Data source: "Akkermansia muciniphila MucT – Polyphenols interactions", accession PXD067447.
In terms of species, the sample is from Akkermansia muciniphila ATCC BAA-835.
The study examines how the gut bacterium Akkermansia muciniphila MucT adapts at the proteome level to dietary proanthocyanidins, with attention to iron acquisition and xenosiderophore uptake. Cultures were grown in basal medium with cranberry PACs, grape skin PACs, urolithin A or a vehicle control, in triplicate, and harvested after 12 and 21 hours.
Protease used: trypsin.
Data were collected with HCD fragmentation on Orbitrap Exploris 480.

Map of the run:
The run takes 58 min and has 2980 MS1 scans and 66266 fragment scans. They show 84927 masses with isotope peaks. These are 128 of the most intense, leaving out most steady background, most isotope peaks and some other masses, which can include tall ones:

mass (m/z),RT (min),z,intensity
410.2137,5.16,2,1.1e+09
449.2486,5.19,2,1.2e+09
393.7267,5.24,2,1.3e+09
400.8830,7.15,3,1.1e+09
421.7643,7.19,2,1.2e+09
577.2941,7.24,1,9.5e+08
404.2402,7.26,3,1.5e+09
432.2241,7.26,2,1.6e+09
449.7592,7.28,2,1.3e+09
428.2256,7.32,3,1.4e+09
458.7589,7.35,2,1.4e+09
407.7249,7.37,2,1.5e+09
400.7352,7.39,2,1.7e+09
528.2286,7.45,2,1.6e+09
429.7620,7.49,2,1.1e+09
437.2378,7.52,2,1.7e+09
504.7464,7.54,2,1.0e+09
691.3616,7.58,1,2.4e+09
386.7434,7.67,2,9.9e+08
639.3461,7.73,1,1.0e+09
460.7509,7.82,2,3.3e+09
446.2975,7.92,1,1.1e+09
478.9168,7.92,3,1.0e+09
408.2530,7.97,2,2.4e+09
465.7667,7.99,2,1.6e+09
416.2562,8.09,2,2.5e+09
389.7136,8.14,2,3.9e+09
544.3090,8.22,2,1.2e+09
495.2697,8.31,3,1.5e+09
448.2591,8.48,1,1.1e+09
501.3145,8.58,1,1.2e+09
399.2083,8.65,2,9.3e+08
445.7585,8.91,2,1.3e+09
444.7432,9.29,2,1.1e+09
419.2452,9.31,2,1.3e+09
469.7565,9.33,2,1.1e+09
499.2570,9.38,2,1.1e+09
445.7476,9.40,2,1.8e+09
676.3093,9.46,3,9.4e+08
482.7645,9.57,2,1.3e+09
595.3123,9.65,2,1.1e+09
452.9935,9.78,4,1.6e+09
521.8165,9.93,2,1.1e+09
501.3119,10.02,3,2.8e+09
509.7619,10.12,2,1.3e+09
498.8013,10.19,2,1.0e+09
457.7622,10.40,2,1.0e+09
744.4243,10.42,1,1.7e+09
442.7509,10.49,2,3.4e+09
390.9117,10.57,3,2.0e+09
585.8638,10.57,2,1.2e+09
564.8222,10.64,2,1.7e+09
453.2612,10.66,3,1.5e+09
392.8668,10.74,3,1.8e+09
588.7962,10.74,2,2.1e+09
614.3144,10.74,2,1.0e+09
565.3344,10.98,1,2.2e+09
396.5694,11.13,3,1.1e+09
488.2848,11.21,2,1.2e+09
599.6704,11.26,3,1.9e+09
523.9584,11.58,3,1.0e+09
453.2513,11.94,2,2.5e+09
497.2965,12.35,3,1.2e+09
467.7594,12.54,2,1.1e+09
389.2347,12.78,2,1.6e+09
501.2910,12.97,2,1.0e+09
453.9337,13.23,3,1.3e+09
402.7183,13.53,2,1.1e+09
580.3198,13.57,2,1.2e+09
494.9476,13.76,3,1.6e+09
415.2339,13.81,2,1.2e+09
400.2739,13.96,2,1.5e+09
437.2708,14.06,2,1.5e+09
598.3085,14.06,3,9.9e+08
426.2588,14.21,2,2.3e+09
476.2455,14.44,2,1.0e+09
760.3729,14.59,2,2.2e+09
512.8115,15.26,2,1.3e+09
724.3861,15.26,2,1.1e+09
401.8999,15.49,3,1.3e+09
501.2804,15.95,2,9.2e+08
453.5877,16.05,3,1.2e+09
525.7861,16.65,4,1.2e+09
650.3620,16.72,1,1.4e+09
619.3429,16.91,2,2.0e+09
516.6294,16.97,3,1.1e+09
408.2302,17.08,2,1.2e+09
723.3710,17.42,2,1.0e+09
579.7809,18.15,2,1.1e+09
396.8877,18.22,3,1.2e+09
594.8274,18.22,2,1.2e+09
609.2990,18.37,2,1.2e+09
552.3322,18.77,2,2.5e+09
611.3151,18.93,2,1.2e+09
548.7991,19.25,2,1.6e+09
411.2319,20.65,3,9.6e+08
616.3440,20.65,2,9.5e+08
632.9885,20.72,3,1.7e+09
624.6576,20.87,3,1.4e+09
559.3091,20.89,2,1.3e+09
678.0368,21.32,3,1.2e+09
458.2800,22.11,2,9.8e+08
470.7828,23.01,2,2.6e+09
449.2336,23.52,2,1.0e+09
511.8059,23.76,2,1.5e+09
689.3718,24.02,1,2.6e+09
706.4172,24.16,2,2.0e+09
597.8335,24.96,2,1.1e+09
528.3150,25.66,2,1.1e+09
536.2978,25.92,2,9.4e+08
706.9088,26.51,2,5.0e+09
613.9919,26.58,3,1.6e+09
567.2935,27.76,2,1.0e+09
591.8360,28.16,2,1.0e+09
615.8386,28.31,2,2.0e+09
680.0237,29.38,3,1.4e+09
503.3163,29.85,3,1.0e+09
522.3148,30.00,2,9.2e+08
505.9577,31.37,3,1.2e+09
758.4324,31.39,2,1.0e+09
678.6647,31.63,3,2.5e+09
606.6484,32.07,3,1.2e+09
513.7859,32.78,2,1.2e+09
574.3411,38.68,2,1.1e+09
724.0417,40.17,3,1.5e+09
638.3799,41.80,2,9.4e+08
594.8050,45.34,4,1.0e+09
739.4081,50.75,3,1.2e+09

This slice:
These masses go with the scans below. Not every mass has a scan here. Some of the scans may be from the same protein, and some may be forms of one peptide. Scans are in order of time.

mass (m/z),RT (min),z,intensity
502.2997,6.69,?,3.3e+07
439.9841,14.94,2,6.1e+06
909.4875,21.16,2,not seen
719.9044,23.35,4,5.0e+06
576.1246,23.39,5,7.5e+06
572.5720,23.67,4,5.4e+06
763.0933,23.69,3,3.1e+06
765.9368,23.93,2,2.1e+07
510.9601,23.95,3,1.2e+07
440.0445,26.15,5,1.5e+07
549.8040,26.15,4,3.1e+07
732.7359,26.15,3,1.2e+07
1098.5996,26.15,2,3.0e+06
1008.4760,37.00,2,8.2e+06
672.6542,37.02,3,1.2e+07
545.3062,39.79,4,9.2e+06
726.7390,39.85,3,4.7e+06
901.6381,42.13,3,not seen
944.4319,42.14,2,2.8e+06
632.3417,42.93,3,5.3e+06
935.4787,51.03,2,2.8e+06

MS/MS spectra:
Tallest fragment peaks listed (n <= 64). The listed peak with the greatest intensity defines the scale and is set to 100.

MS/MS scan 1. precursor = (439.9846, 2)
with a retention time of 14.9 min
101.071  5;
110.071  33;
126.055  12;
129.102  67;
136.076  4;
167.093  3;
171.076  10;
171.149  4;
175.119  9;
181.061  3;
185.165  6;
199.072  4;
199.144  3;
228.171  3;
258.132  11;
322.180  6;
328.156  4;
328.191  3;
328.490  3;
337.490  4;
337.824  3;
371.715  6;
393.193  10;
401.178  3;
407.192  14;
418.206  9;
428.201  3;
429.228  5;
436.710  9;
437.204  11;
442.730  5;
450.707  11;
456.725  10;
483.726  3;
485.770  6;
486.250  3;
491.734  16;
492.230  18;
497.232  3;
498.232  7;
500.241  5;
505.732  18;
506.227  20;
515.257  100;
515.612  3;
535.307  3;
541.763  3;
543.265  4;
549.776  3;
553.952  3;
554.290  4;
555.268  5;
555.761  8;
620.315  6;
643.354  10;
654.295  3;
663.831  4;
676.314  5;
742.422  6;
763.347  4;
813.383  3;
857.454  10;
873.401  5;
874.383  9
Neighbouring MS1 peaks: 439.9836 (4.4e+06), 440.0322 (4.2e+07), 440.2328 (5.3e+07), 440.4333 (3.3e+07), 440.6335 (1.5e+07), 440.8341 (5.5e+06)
Explained peaks: no assignments
Best match: no peptide assigned
Seems to contain ions of: QSGGRGQYGHVVIDVKPNER, charge 5, m/z 440.03; its peaks: 175.119 = y1, 418.206 = y3, 515.257 = y4, 543.265 = b6, 643.354 = y5, 742.422 = y6

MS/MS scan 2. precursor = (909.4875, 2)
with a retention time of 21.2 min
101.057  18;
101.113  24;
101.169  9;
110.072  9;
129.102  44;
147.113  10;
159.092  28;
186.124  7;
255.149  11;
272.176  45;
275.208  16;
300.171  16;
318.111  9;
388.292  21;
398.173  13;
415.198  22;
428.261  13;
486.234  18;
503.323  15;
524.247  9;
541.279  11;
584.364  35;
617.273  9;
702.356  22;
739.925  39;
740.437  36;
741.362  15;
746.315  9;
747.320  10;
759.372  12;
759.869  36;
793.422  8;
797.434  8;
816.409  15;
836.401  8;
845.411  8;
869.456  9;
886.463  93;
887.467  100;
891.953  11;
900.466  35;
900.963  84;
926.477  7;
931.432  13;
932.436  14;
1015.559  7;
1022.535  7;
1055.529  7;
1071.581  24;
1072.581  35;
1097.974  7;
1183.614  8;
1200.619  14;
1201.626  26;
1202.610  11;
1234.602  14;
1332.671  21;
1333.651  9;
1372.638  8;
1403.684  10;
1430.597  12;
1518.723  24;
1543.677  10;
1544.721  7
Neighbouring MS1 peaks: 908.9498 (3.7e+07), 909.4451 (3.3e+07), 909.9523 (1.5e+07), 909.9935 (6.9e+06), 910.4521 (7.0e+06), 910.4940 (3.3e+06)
Explained peaks: 110.072 = immonium H, 428.261 = y4, 524.247 = b5, 584.364 = y5, 739.925 = y14(2+), 793.422 = b8, 797.434 = y15(2+), 900.466 = parent-H2O(2+), 900.963 = parent-NH3(2+), 1022.535 = b10, 1234.602 = b12
Best match: HSDLAGLVTQPDRPVGR 0.90
Source protein: Methionyl-tRNA formyltransferase (fmt, B2UQR9)
Further peaks fit a co-eluting peptide: WLDAMEGKPGNDDLKK, charge 2, m/z 908.95; its peaks: 147.113 = y1, 275.208 = y2, 300.171 = b2, 388.292 = y3, 415.198 = b3, 486.234 = b4, 617.273 = b5, 746.315 = b6, 886.463 = y8, 931.432 = b8, 1071.581 = y10, 1200.619 = y11

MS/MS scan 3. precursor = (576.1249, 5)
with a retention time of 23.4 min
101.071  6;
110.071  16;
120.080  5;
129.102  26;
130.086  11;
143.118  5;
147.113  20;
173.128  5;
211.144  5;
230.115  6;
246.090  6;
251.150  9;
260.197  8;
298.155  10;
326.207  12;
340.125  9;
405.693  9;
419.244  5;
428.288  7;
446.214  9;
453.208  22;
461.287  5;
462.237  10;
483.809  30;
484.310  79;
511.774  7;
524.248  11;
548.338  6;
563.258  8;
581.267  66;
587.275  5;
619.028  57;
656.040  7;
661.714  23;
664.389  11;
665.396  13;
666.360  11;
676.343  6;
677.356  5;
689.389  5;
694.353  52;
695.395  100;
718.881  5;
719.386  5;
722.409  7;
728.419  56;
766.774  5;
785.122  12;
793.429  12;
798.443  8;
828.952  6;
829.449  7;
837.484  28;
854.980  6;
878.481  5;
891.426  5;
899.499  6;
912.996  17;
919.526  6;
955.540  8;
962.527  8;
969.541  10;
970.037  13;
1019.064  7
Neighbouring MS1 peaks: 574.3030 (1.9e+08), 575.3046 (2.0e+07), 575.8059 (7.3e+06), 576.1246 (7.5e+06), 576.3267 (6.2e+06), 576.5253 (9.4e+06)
Explained peaks: 101.071 = immonium Q, 110.071 = immonium H, 129.102 = y1-H2O, 130.086 = y1-NH3, 147.113 = y1, 230.115 = int(TQ), 260.197 = y2, 340.125 = b3, 428.288 = y4, 453.208 = b4, 524.248 = b5, 548.338 = y15(3+), 563.258 = b6-H2O, 581.267 = b6, 619.028 = y17(3+), 661.714 = y18(3+), 666.360 = a7, 676.343 = b7-H2O, 694.353 = b7, 695.395 = y19(3+), 728.419 = y20(3+), 785.122 = y22(3+), 919.526 = y17-NH3(2+)
Best match: HSDLAGLVTQPDRPVGRHQVLTAPAIK 0.90
Source protein: Methionyl-tRNA formyltransferase (fmt, B2UQR9)

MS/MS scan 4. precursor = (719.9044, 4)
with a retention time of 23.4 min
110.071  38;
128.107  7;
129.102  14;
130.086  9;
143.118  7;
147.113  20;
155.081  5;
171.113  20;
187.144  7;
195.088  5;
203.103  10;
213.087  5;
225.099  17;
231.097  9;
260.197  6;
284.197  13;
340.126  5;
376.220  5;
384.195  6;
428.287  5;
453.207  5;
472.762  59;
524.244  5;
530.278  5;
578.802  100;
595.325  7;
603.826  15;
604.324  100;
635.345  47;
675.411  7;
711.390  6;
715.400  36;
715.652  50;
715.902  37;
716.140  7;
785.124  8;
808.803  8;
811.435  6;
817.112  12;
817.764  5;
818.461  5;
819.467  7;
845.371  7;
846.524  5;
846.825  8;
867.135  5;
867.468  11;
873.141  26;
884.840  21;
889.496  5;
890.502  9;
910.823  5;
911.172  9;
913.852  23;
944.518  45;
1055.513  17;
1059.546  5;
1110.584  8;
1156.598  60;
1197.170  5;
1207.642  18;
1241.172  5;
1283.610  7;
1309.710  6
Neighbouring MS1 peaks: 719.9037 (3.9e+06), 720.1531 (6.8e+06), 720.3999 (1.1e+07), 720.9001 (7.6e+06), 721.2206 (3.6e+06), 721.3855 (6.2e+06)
The same neutral mass as scan 3, at another charge and at about the same time. The peaks in common include that scan's b3, b4, b5, y1, y2, y4 and y22(3+).
Explained peaks: 110.071 = immonium H, 129.102 = y1-H2O, 130.086 = y1-NH3, 147.113 = y1, 225.099 = b2, 260.197 = y2, 340.126 = b3, 428.287 = y4, 453.207 = b4, 524.244 = b5, 715.400 = parent-H2O(4+), 715.652 = parent-NH3(4+), 715.902 = parent-NH3(4+) isotope, 785.124 = y22(3+), 808.803 = y23(3+), 817.112 = b23(3+), 873.141 = b25(3+), 884.840 = y25(3+), 910.823 = b26(3+), 913.852 = y26(3+)
Best match: HSDLAGLVTQPDRPVGRHQVLTAPAIK 0.90
Source protein: Methionyl-tRNA formyltransferase (fmt, B2UQR9)
Further peaks fit a co-eluting peptide: AVLPDPGDLGKTTR, charge 2, m/z 720.40; its peaks: 171.113 = b2, 284.197 = b3, 944.518 = y9, 1059.546 = y10, 1156.598 = y11

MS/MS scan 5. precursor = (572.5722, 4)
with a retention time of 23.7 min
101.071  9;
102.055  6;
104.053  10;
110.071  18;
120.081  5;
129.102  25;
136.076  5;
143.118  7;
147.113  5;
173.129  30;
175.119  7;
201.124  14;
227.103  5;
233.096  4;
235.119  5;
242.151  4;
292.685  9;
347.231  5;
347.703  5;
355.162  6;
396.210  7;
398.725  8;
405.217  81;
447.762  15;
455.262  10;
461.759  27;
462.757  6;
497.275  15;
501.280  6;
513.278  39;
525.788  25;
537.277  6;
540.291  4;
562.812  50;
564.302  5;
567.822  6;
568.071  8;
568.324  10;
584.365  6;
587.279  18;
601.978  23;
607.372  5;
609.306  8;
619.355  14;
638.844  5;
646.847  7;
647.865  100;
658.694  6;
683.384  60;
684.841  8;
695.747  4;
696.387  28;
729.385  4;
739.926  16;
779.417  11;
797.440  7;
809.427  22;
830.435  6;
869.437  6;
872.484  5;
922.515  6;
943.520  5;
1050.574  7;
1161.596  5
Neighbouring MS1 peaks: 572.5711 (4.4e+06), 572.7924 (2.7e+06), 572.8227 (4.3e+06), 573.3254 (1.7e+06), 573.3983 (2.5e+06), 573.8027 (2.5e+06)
Relative to scan 2, this peptide measures about 469.30 Da heavier. Shared peaks include that scan's y5, y14(2+) and y15(2+).
Explained peaks: 101.071 = immonium Q, 110.071 = immonium H, 173.129 = a2, 175.119 = y1, 201.124 = b2, 242.151 = int(LAG), 292.685 = y5(2+), 347.703 = b6(2+), 396.210 = b7-H2O(2+), 398.725 = y7(2+), 405.217 = b7(2+), 455.262 = b13(3+), 461.759 = b8(2+), 462.757 = y8(2+), 497.275 = b9(2+), 513.278 = y9(2+), 525.788 = b10(2+), 562.812 = y10(2+), 568.071 = parent-H2O(4+), 568.324 = parent-H2O(4+) isotope, 584.365 = y5, 607.372 = b5, 619.355 = y11(2+), 647.865 = y12(2+), 658.694 = y18(3+), 683.384 = y13(2+), 696.387 = y19(3+), 739.926 = y14(2+), 779.417 = y7-NH3, 797.440 = y15(2+), 809.427 = b7, 922.515 = b8, 1050.574 = b10
Best match: SLIRHSDLAGLVTQPDRPVGR 0.99
Source protein: Methionyl-tRNA formyltransferase (fmt, B2UQR9)

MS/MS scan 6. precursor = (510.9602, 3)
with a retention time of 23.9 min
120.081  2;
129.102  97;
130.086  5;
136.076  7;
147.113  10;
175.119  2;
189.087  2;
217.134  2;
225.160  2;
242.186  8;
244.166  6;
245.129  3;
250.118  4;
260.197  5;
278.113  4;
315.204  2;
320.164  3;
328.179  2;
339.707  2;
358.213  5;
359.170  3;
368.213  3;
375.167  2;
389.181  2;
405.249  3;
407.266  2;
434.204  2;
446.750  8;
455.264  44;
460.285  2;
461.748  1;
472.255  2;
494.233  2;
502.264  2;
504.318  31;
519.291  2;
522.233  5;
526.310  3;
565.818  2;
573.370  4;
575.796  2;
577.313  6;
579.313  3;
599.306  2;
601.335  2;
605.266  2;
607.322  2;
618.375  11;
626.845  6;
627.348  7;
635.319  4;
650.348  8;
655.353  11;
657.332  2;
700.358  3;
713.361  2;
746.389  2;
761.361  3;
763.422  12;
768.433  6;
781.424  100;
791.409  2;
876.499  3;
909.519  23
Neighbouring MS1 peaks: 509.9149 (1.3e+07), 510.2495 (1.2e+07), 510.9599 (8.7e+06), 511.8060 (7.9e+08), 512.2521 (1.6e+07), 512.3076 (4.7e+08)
Explained peaks: 129.102 = y1-H2O, 130.086 = y1-NH3, 136.076 = immonium Y, 147.113 = y1, 244.166 = y2, 315.204 = y3, 328.179 = b5(2+), 526.310 = b4, 579.313 = y5, 650.348 = y6, 655.353 = b5, 768.433 = b6
Best match: IRQQEILATYAPK 0.90
Source protein: Methionyl-tRNA formyltransferase (fmt, B2UQR9)
Further peaks fit a co-eluting peptide: IKYNPFLK, charge 2, m/z 511.81; its peaks: 242.186 = b2, 260.197 = y2, 405.249 = b3, 407.266 = y3, 504.318 = y4, 519.291 = b4, 781.424 = y6, 876.499 = b7, 909.519 = y7

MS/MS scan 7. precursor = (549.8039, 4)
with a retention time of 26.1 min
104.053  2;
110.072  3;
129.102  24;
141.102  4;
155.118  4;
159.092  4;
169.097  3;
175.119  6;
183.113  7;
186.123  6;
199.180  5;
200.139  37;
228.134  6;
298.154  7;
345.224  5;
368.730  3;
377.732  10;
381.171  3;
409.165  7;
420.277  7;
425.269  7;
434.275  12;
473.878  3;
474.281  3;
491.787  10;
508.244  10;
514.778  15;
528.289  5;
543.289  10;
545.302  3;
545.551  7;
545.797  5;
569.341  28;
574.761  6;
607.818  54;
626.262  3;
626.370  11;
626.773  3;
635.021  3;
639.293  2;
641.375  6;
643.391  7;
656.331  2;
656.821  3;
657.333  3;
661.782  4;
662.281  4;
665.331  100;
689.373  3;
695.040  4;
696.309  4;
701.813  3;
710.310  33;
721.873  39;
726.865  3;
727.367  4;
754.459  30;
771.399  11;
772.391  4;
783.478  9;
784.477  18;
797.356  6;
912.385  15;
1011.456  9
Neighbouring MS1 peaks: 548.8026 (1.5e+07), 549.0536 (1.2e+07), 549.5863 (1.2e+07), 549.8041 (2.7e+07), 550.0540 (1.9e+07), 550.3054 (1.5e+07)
Explained peaks: 141.102 = int(PA-CO), 159.092 = immonium W, 169.097 = int(PA), 175.119 = y1, 186.123 = int(GK), 199.180 = a2, 345.224 = y3, 368.730 = b7-H2O(2+), 377.732 = b7(2+), 425.269 = b8-H2O(2+), 434.275 = b8(2+), 491.787 = b9(2+), 514.778 = y9(2+), 543.289 = y14(3+), 545.302 = parent-H2O(4+), 545.551 = parent-NH3(4+), 545.797 = parent-NH3(4+) isotope, 569.341 = b5, 607.818 = y10(2+), 656.331 = y6-H2O, 656.821 = y11-NH3(2+), 665.331 = y11(2+), 695.040 = y18(3+), 721.873 = y12(2+), 754.459 = b7, 771.399 = y7
Best match: LLRADGKIDWTRPAEEIGR 0.99
Source protein: Methionyl-tRNA formyltransferase (fmt, B2UQR9)
Further peaks fit a co-eluting peptide: NLPACHVDTGMGFER, charge 3, m/z 549.59; its peaks: 228.134 = b2, 639.293 = y5, 696.309 = y6, 797.356 = y7, 912.385 = y8, 1011.456 = y9

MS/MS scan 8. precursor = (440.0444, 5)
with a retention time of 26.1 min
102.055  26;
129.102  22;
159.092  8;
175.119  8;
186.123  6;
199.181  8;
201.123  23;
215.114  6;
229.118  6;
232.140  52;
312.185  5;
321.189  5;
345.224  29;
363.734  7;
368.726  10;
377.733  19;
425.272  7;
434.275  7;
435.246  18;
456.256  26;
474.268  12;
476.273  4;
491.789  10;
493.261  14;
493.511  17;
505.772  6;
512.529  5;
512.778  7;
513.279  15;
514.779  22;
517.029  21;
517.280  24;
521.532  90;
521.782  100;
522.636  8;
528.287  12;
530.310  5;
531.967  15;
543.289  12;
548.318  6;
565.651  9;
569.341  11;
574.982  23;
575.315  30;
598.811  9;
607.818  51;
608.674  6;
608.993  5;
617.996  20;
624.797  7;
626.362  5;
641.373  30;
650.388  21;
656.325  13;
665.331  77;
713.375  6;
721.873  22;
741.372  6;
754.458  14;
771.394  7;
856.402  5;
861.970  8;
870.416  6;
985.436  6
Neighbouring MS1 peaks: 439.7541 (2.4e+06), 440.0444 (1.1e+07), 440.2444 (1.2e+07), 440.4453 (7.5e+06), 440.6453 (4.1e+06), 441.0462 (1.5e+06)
Same neutral mass as scan 7, at another charge and at about the same time. Recurring here: that scan's y1, y3, y7, y9(2+), y10(2+), y11(2+), y12(2+) and y14(3+).
Explained peaks: 102.055 = immonium E, 159.092 = immonium W, 175.119 = y1, 186.123 = int(GK), 199.181 = a2, 201.123 = int(ID-CO), 215.114 = y2-NH3, 229.118 = int(ID), 232.140 = y2, 345.224 = y3, 368.726 = b7-H2O(2+), 377.733 = b7(2+), 425.272 = b8-H2O(2+), 434.275 = b8(2+), 456.256 = y4-H2O, 474.268 = y4, 491.789 = b9(2+), 505.772 = y9-H2O(2+), 514.779 = y9(2+), 531.967 = b14(3+), 543.289 = y14(3+), 569.341 = b5, 574.982 = b15(3+), 575.315 = b15(3+) isotope, 598.811 = y10-H2O(2+), 607.818 = y10(2+), 617.996 = b16(3+), 626.362 = b6, 665.331 = y11(2+), 721.873 = y12(2+), 754.458 = b7, 771.394 = y7, 861.970 = b15(2+)
Best match: LLRADGKIDWTRPAEEIGR 0.99
Source protein: Methionyl-tRNA formyltransferase (fmt, B2UQR9)

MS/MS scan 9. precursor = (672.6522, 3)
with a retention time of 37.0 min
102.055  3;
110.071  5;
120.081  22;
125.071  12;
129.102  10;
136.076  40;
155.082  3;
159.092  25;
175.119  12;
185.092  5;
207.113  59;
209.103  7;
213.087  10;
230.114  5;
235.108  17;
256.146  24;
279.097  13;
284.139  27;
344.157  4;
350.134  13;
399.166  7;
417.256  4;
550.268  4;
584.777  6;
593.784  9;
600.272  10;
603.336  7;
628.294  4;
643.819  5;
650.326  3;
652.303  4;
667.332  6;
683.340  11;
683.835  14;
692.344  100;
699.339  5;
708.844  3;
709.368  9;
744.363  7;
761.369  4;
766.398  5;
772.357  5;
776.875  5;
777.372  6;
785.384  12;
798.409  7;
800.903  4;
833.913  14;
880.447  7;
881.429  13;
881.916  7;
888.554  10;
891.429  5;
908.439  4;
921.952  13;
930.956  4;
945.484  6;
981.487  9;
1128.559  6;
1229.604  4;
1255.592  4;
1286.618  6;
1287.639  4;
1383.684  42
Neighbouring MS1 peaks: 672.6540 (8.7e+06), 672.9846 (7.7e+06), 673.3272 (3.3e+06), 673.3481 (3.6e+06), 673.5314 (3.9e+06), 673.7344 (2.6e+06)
Explained peaks: 120.081 = immonium F, 129.102 = y1-H2O, 136.076 = immonium Y, 155.082 = int(PG), 159.092 = immonium W, 185.092 = int(DP-CO), 207.113 = a2, 213.087 = int(DP), 235.108 = b2, 256.146 = int(PW-CO), 279.097 = int(YD), 284.139 = int(PW), 350.134 = b3, 399.166 = int(DPW), 417.256 = y3, 603.336 = y4, 643.819 = y10(2+), 683.340 = y11-H2O(2+), 683.835 = y11-NH3(2+), 692.344 = y11(2+), 766.398 = y5, 776.875 = y12-NH3(2+), 777.372 = y12-NH3(2+) isotope, 785.384 = y12(2+), 833.913 = y13(2+), 880.447 = y6, 891.429 = y14(2+), 981.487 = y7, 1128.559 = y8, 1229.604 = y9, 1286.618 = y10, 1383.684 = y11
Best match: AYDPWPGTFTNYWNRK 0.99
Source protein: Methionyl-tRNA formyltransferase (fmt, B2UQR9)
Further peaks fit a co-eluting peptide: VRDNDVVFFFNFRADR, charge 3, m/z 673.01; its peaks: 175.119 = y1, 600.272 = b5, 699.339 = b6, 798.409 = b7, 945.484 = b8

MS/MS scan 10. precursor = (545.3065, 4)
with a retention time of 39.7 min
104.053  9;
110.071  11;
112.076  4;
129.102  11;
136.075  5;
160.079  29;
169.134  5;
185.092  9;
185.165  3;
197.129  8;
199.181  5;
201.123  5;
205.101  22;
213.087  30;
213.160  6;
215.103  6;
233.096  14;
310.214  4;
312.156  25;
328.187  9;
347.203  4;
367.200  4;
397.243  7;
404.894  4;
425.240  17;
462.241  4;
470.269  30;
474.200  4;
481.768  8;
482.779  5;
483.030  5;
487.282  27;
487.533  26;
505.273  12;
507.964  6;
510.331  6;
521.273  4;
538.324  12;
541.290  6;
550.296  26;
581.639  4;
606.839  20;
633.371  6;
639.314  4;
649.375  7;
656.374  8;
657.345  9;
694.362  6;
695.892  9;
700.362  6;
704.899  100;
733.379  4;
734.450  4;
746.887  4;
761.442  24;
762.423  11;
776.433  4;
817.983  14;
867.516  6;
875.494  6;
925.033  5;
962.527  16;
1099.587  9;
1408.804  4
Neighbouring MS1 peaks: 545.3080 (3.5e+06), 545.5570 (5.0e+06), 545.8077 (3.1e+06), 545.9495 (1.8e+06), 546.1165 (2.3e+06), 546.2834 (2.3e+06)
Explained peaks: 104.053 = immonium M, 110.071 = immonium H, 169.134 = int(PV-CO), 185.092 = int(PD-CO), 185.165 = int(VL-CO), 197.129 = int(PV), 201.123 = int(SI), 205.101 = a2, 213.087 = int(PD), 213.160 = int(VL), 215.103 = int(DV), 233.096 = b2, 310.214 = int(LPV), 312.156 = int(PDV), 328.187 = int(DVL), 347.203 = y3, 367.200 = y10(3+), 404.894 = y11(3+), 425.240 = int(PDVL), 470.269 = y13(3+), 481.768 = y9(2+), 487.282 = y18(4+), 487.533 = y18(4+) isotope, 505.273 = y5, 507.964 = y14(3+), 538.324 = int(PDVLL), 541.290 = y10-H2O(2+), 550.296 = y10(2+), 606.839 = y11(2+), 633.371 = y6, 639.314 = b6-H2O, 649.375 = y18(3+), 656.374 = y12(2+), 695.892 = y13-H2O(2+), 704.899 = y13(2+), 761.442 = y14(2+), 817.983 = y15(2+), 867.516 = y16(2+), 875.494 = y8, 925.033 = y17(2+), 962.527 = y9, 1099.587 = y10, 1408.804 = y13
Best match: MTPDVLLPVIHSIEKGTATR 0.99
Source protein: Methionyl-tRNA formyltransferase (fmt, B2UQR9)

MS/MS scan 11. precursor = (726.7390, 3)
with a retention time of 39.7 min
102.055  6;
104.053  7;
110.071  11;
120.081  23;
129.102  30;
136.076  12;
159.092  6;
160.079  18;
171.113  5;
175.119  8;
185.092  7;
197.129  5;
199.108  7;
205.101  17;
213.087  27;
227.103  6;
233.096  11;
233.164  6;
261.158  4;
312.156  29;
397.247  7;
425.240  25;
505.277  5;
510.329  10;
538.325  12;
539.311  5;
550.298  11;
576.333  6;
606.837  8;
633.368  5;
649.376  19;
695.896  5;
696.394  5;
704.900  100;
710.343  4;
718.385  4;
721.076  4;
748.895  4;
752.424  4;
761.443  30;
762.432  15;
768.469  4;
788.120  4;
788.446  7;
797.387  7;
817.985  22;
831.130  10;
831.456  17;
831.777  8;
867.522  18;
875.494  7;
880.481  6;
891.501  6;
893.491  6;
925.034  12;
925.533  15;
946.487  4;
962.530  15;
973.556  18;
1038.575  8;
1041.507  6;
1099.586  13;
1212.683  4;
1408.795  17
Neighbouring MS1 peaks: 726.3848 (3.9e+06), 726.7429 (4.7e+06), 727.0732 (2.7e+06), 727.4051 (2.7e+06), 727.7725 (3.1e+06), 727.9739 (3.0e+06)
Same neutral mass as scan 10, at another charge and at about the same time. Recurring here: that scan's y11(2+), y13, y13(2+), y14(2+), y15(2+), y16(2+), y17(2+) and y18(3+).
Explained peaks: 102.055 = immonium E, 104.053 = immonium M, 110.071 = immonium H, 171.113 = int(TP-CO), 175.119 = y1, 185.092 = int(PD-CO), 197.129 = int(PV), 199.108 = int(TP), 205.101 = a2, 213.087 = int(PD), 233.096 = b2, 312.156 = int(PDV), 425.240 = int(PDVL), 505.277 = y5, 538.325 = int(PDVLL), 550.298 = y10(2+), 606.837 = y11(2+), 633.368 = y6, 649.376 = y18(3+), 695.896 = y13-H2O(2+), 696.394 = y13-NH3(2+), 704.900 = y13(2+), 761.443 = y14(2+), 817.985 = y15(2+), 867.522 = y16(2+), 875.494 = y8, 925.034 = y17(2+), 925.533 = y17(2+) isotope, 962.530 = y9, 973.556 = y18(2+), 1099.586 = y10, 1212.683 = y11, 1408.795 = y13
Best match: MTPDVLLPVIHSIEKGTATR 0.99
Source protein: Methionyl-tRNA formyltransferase (fmt, B2UQR9)

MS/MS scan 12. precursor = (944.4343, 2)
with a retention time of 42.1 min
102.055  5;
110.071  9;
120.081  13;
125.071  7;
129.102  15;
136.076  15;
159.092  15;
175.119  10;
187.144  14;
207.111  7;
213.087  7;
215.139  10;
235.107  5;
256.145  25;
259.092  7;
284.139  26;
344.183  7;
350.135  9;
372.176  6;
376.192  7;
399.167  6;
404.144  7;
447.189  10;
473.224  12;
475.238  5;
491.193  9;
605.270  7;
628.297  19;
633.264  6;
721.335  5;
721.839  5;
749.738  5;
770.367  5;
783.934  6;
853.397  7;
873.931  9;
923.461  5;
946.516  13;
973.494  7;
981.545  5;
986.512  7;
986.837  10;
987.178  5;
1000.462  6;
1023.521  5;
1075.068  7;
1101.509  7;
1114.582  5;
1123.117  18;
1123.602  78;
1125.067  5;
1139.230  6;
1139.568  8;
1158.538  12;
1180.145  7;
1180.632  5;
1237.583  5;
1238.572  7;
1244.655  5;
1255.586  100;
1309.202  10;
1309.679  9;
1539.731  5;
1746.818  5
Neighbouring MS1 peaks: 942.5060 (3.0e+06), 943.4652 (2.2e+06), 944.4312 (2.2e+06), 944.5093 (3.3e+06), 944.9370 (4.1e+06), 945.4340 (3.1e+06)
Against scan 9, this peptide measures about 128.08 Da lighter. The peaks in common include that scan's b2 and b3. Shifted by that mass: that scan's y7 to 853.397 (y6 here), y8 to 1000.462 (y7 here), y9 to 1101.509 (y8 here), y10 to 1158.538 (y9 here), y11 to 1255.586 (y10 here).
Explained peaks: 120.081 = immonium F, 136.076 = immonium Y, 159.092 = immonium W, 175.119 = y1, 207.111 = a2, 235.107 = b2, 350.135 = b3, 399.167 = int(DPW), 447.189 = b4, 475.238 = y3, 605.270 = a5, 628.297 = y10(2+), 633.264 = b5, 721.335 = y11(2+), 721.839 = y11(2+) isotope, 853.397 = y6, 1000.462 = y7, 1101.509 = y8, 1158.538 = y9, 1237.583 = y10-H2O, 1238.572 = y10-NH3, 1255.586 = y10
Best match: AYDPWPGTFTNYWNR 0.90
Source protein: Methionyl-tRNA formyltransferase (fmt, B2UQR9)

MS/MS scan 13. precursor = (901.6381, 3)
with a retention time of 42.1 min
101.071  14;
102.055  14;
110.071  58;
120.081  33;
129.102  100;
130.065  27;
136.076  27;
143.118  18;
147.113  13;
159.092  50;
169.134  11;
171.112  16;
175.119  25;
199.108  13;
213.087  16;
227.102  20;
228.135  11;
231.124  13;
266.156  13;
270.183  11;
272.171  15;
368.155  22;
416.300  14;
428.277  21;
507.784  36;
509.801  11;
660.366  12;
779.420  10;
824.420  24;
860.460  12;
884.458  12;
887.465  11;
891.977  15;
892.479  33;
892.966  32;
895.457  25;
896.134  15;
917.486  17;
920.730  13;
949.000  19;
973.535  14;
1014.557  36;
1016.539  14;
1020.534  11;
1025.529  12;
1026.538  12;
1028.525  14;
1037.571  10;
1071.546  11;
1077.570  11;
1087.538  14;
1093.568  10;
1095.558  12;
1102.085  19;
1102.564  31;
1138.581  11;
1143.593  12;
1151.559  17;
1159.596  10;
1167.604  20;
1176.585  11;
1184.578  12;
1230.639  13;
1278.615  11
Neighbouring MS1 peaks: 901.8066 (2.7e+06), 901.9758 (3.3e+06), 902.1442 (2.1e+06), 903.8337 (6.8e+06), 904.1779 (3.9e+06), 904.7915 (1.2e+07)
Explained peaks: no assignments
Best match: unassigned

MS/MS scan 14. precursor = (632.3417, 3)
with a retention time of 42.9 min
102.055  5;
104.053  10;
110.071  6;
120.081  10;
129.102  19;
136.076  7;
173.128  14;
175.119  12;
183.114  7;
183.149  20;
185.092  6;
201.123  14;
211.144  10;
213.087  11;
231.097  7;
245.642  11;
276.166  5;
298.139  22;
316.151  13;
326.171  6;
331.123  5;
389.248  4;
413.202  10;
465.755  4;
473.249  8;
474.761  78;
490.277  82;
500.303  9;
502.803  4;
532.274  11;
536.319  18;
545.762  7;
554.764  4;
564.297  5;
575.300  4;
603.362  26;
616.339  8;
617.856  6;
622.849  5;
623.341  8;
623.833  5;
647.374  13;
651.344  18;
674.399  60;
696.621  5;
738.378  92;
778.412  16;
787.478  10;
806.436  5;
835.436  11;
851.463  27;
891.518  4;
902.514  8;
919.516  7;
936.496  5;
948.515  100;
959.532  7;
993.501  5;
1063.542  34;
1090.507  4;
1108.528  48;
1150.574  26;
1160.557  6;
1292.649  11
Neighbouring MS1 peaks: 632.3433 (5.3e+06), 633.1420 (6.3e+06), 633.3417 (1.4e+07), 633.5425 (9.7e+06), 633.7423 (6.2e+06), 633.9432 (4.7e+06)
Explained peaks: 104.053 = immonium M, 120.081 = immonium F, 175.119 = y1, 201.123 = b3(2+), 245.642 = y4(2+), 331.123 = int(GTGD), 473.249 = y4-NH3, 490.277 = y4, 500.303 = b4, 545.762 = b10-H2O(2+), 554.764 = b10(2+), 603.362 = y5, 647.374 = b5, 674.399 = y6, 778.412 = b6, 787.478 = y7, 835.436 = b7, 902.514 = y8, 959.532 = y9, 993.501 = b9, 1090.507 = b10-H2O, 1108.528 = b10, 1292.649 = b12
Best match: MRIVFMGTGDIAIPAFR 0.99
Source protein: Methionyl-tRNA formyltransferase (fmt, B2UQR9)

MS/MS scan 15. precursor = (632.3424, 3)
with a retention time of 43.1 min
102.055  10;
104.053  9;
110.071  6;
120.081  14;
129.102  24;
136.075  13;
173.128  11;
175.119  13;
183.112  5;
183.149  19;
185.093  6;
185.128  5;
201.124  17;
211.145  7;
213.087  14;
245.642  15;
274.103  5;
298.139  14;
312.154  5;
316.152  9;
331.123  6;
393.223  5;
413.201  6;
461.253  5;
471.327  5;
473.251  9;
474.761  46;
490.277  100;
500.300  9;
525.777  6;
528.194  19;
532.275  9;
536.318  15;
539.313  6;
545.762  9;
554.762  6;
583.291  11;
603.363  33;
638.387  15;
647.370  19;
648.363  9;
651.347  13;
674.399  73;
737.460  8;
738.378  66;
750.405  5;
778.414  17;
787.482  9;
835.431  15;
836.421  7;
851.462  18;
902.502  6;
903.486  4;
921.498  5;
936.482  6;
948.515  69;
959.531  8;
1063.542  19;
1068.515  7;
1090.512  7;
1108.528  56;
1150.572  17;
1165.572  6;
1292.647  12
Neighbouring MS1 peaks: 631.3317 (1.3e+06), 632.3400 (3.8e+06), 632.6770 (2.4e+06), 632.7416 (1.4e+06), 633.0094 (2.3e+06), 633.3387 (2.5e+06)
The same precursor as scan 14 and at about the same time. The peaks in common include scan 14's y1, y4, y4(2+), y5, y6, y7, y8 and y9.
Explained peaks: 104.053 = immonium M, 120.081 = immonium F, 175.119 = y1, 183.149 = int(IP-CO), 185.128 = int(IA), 211.145 = int(IP), 245.642 = y4(2+), 274.103 = int(TGD), 331.123 = int(GTGD), 393.223 = y3, 473.251 = y4-NH3, 490.277 = y4, 500.300 = b4, 545.762 = b10-H2O(2+), 554.762 = b10(2+), 603.363 = y5, 647.370 = b5, 674.399 = y6, 778.414 = b6, 787.482 = y7, 835.431 = b7, 902.502 = y8, 936.482 = b8, 959.531 = y9, 1090.512 = b10-H2O, 1108.528 = b10, 1292.647 = b12
Best match: MRIVFMGTGDIAIPAFR 0.99
Source protein: Methionyl-tRNA formyltransferase (fmt, B2UQR9)

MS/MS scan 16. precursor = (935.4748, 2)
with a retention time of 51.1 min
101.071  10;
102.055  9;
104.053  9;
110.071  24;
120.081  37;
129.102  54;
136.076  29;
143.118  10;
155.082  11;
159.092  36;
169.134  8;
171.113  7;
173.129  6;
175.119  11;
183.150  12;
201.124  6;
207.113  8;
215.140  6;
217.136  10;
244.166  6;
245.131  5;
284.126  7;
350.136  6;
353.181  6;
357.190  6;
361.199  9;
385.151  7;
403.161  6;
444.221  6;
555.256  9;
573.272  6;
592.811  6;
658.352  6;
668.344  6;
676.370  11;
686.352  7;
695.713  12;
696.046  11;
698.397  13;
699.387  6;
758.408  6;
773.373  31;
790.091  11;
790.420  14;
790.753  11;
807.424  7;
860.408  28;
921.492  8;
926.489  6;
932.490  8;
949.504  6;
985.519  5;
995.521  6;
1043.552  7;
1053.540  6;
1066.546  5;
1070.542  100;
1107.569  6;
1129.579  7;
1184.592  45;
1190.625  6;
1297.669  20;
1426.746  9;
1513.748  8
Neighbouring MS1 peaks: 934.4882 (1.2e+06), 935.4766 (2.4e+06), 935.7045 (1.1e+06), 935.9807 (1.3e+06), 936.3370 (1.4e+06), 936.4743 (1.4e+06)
Explained peaks: 102.055 = immonium E, 143.118 = a2, 159.092 = immonium W, 171.113 = b2, 173.129 = int(IS-CO), 175.119 = y1, 201.124 = int(IS), 357.190 = b3, 361.199 = y2, 385.151 = int(WSE-H2O), 403.161 = int(WSE), 444.221 = b4, 555.256 = b5-H2O, 573.272 = b5, 658.352 = a6, 668.344 = b6-H2O, 686.352 = b6, 773.373 = y5, 860.408 = y6, 1070.542 = y8, 1184.592 = y9, 1297.669 = y10, 1513.748 = y12
Best match: GIWSELNPISPWEWR 0.90
Source protein: Nuclease (SNase domain protein) (Amuc_0779, B2UQ78)

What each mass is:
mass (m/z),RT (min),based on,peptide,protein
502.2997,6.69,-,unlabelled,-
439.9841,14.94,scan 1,unlabelled,-
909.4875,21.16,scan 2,HSDLAGLVTQPDRPVGR,fmt
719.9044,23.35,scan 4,HSDLAGLVTQPDRPVGRHQVLTAPAIK,fmt
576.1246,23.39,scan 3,HSDLAGLVTQPDRPVGRHQVLTAPAIK,fmt
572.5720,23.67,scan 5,SLIRHSDLAGLVTQPDRPVGR,fmt
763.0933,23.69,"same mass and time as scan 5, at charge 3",SLIRHSDLAGLVTQPDRPVGR,fmt
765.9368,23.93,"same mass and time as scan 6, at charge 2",IRQQEILATYAPK,fmt
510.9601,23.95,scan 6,IRQQEILATYAPK,fmt
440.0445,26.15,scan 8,LLRADGKIDWTRPAEEIGR,fmt
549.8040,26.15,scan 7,LLRADGKIDWTRPAEEIGR,fmt
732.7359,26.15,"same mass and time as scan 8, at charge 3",LLRADGKIDWTRPAEEIGR,fmt
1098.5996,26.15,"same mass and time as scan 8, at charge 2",LLRADGKIDWTRPAEEIGR,fmt
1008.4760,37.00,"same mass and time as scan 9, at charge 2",AYDPWPGTFTNYWNRK,fmt
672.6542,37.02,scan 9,AYDPWPGTFTNYWNRK,fmt
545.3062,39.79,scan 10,MTPDVLLPVIHSIEKGTATR,fmt
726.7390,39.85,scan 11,MTPDVLLPVIHSIEKGTATR,fmt
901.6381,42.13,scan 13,unlabelled,-
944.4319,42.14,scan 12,AYDPWPGTFTNYWNR,fmt
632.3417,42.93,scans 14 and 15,MRIVFMGTGDIAIPAFR,fmt
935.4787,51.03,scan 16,GIWSELNPISPWEWR,Nuclease (SNase domain protein) (B2UQ78)

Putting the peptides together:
- Scans 2, 3, 4, 5, 6, 7, 8, 9, 10, 11, 12, 14 and 15: 9 peptides of Methionyl-tRNA formyltransferase (fmt, B2UQR9). These scans cover residues 1-48, 170-221 and 225-240 of its 314 residues.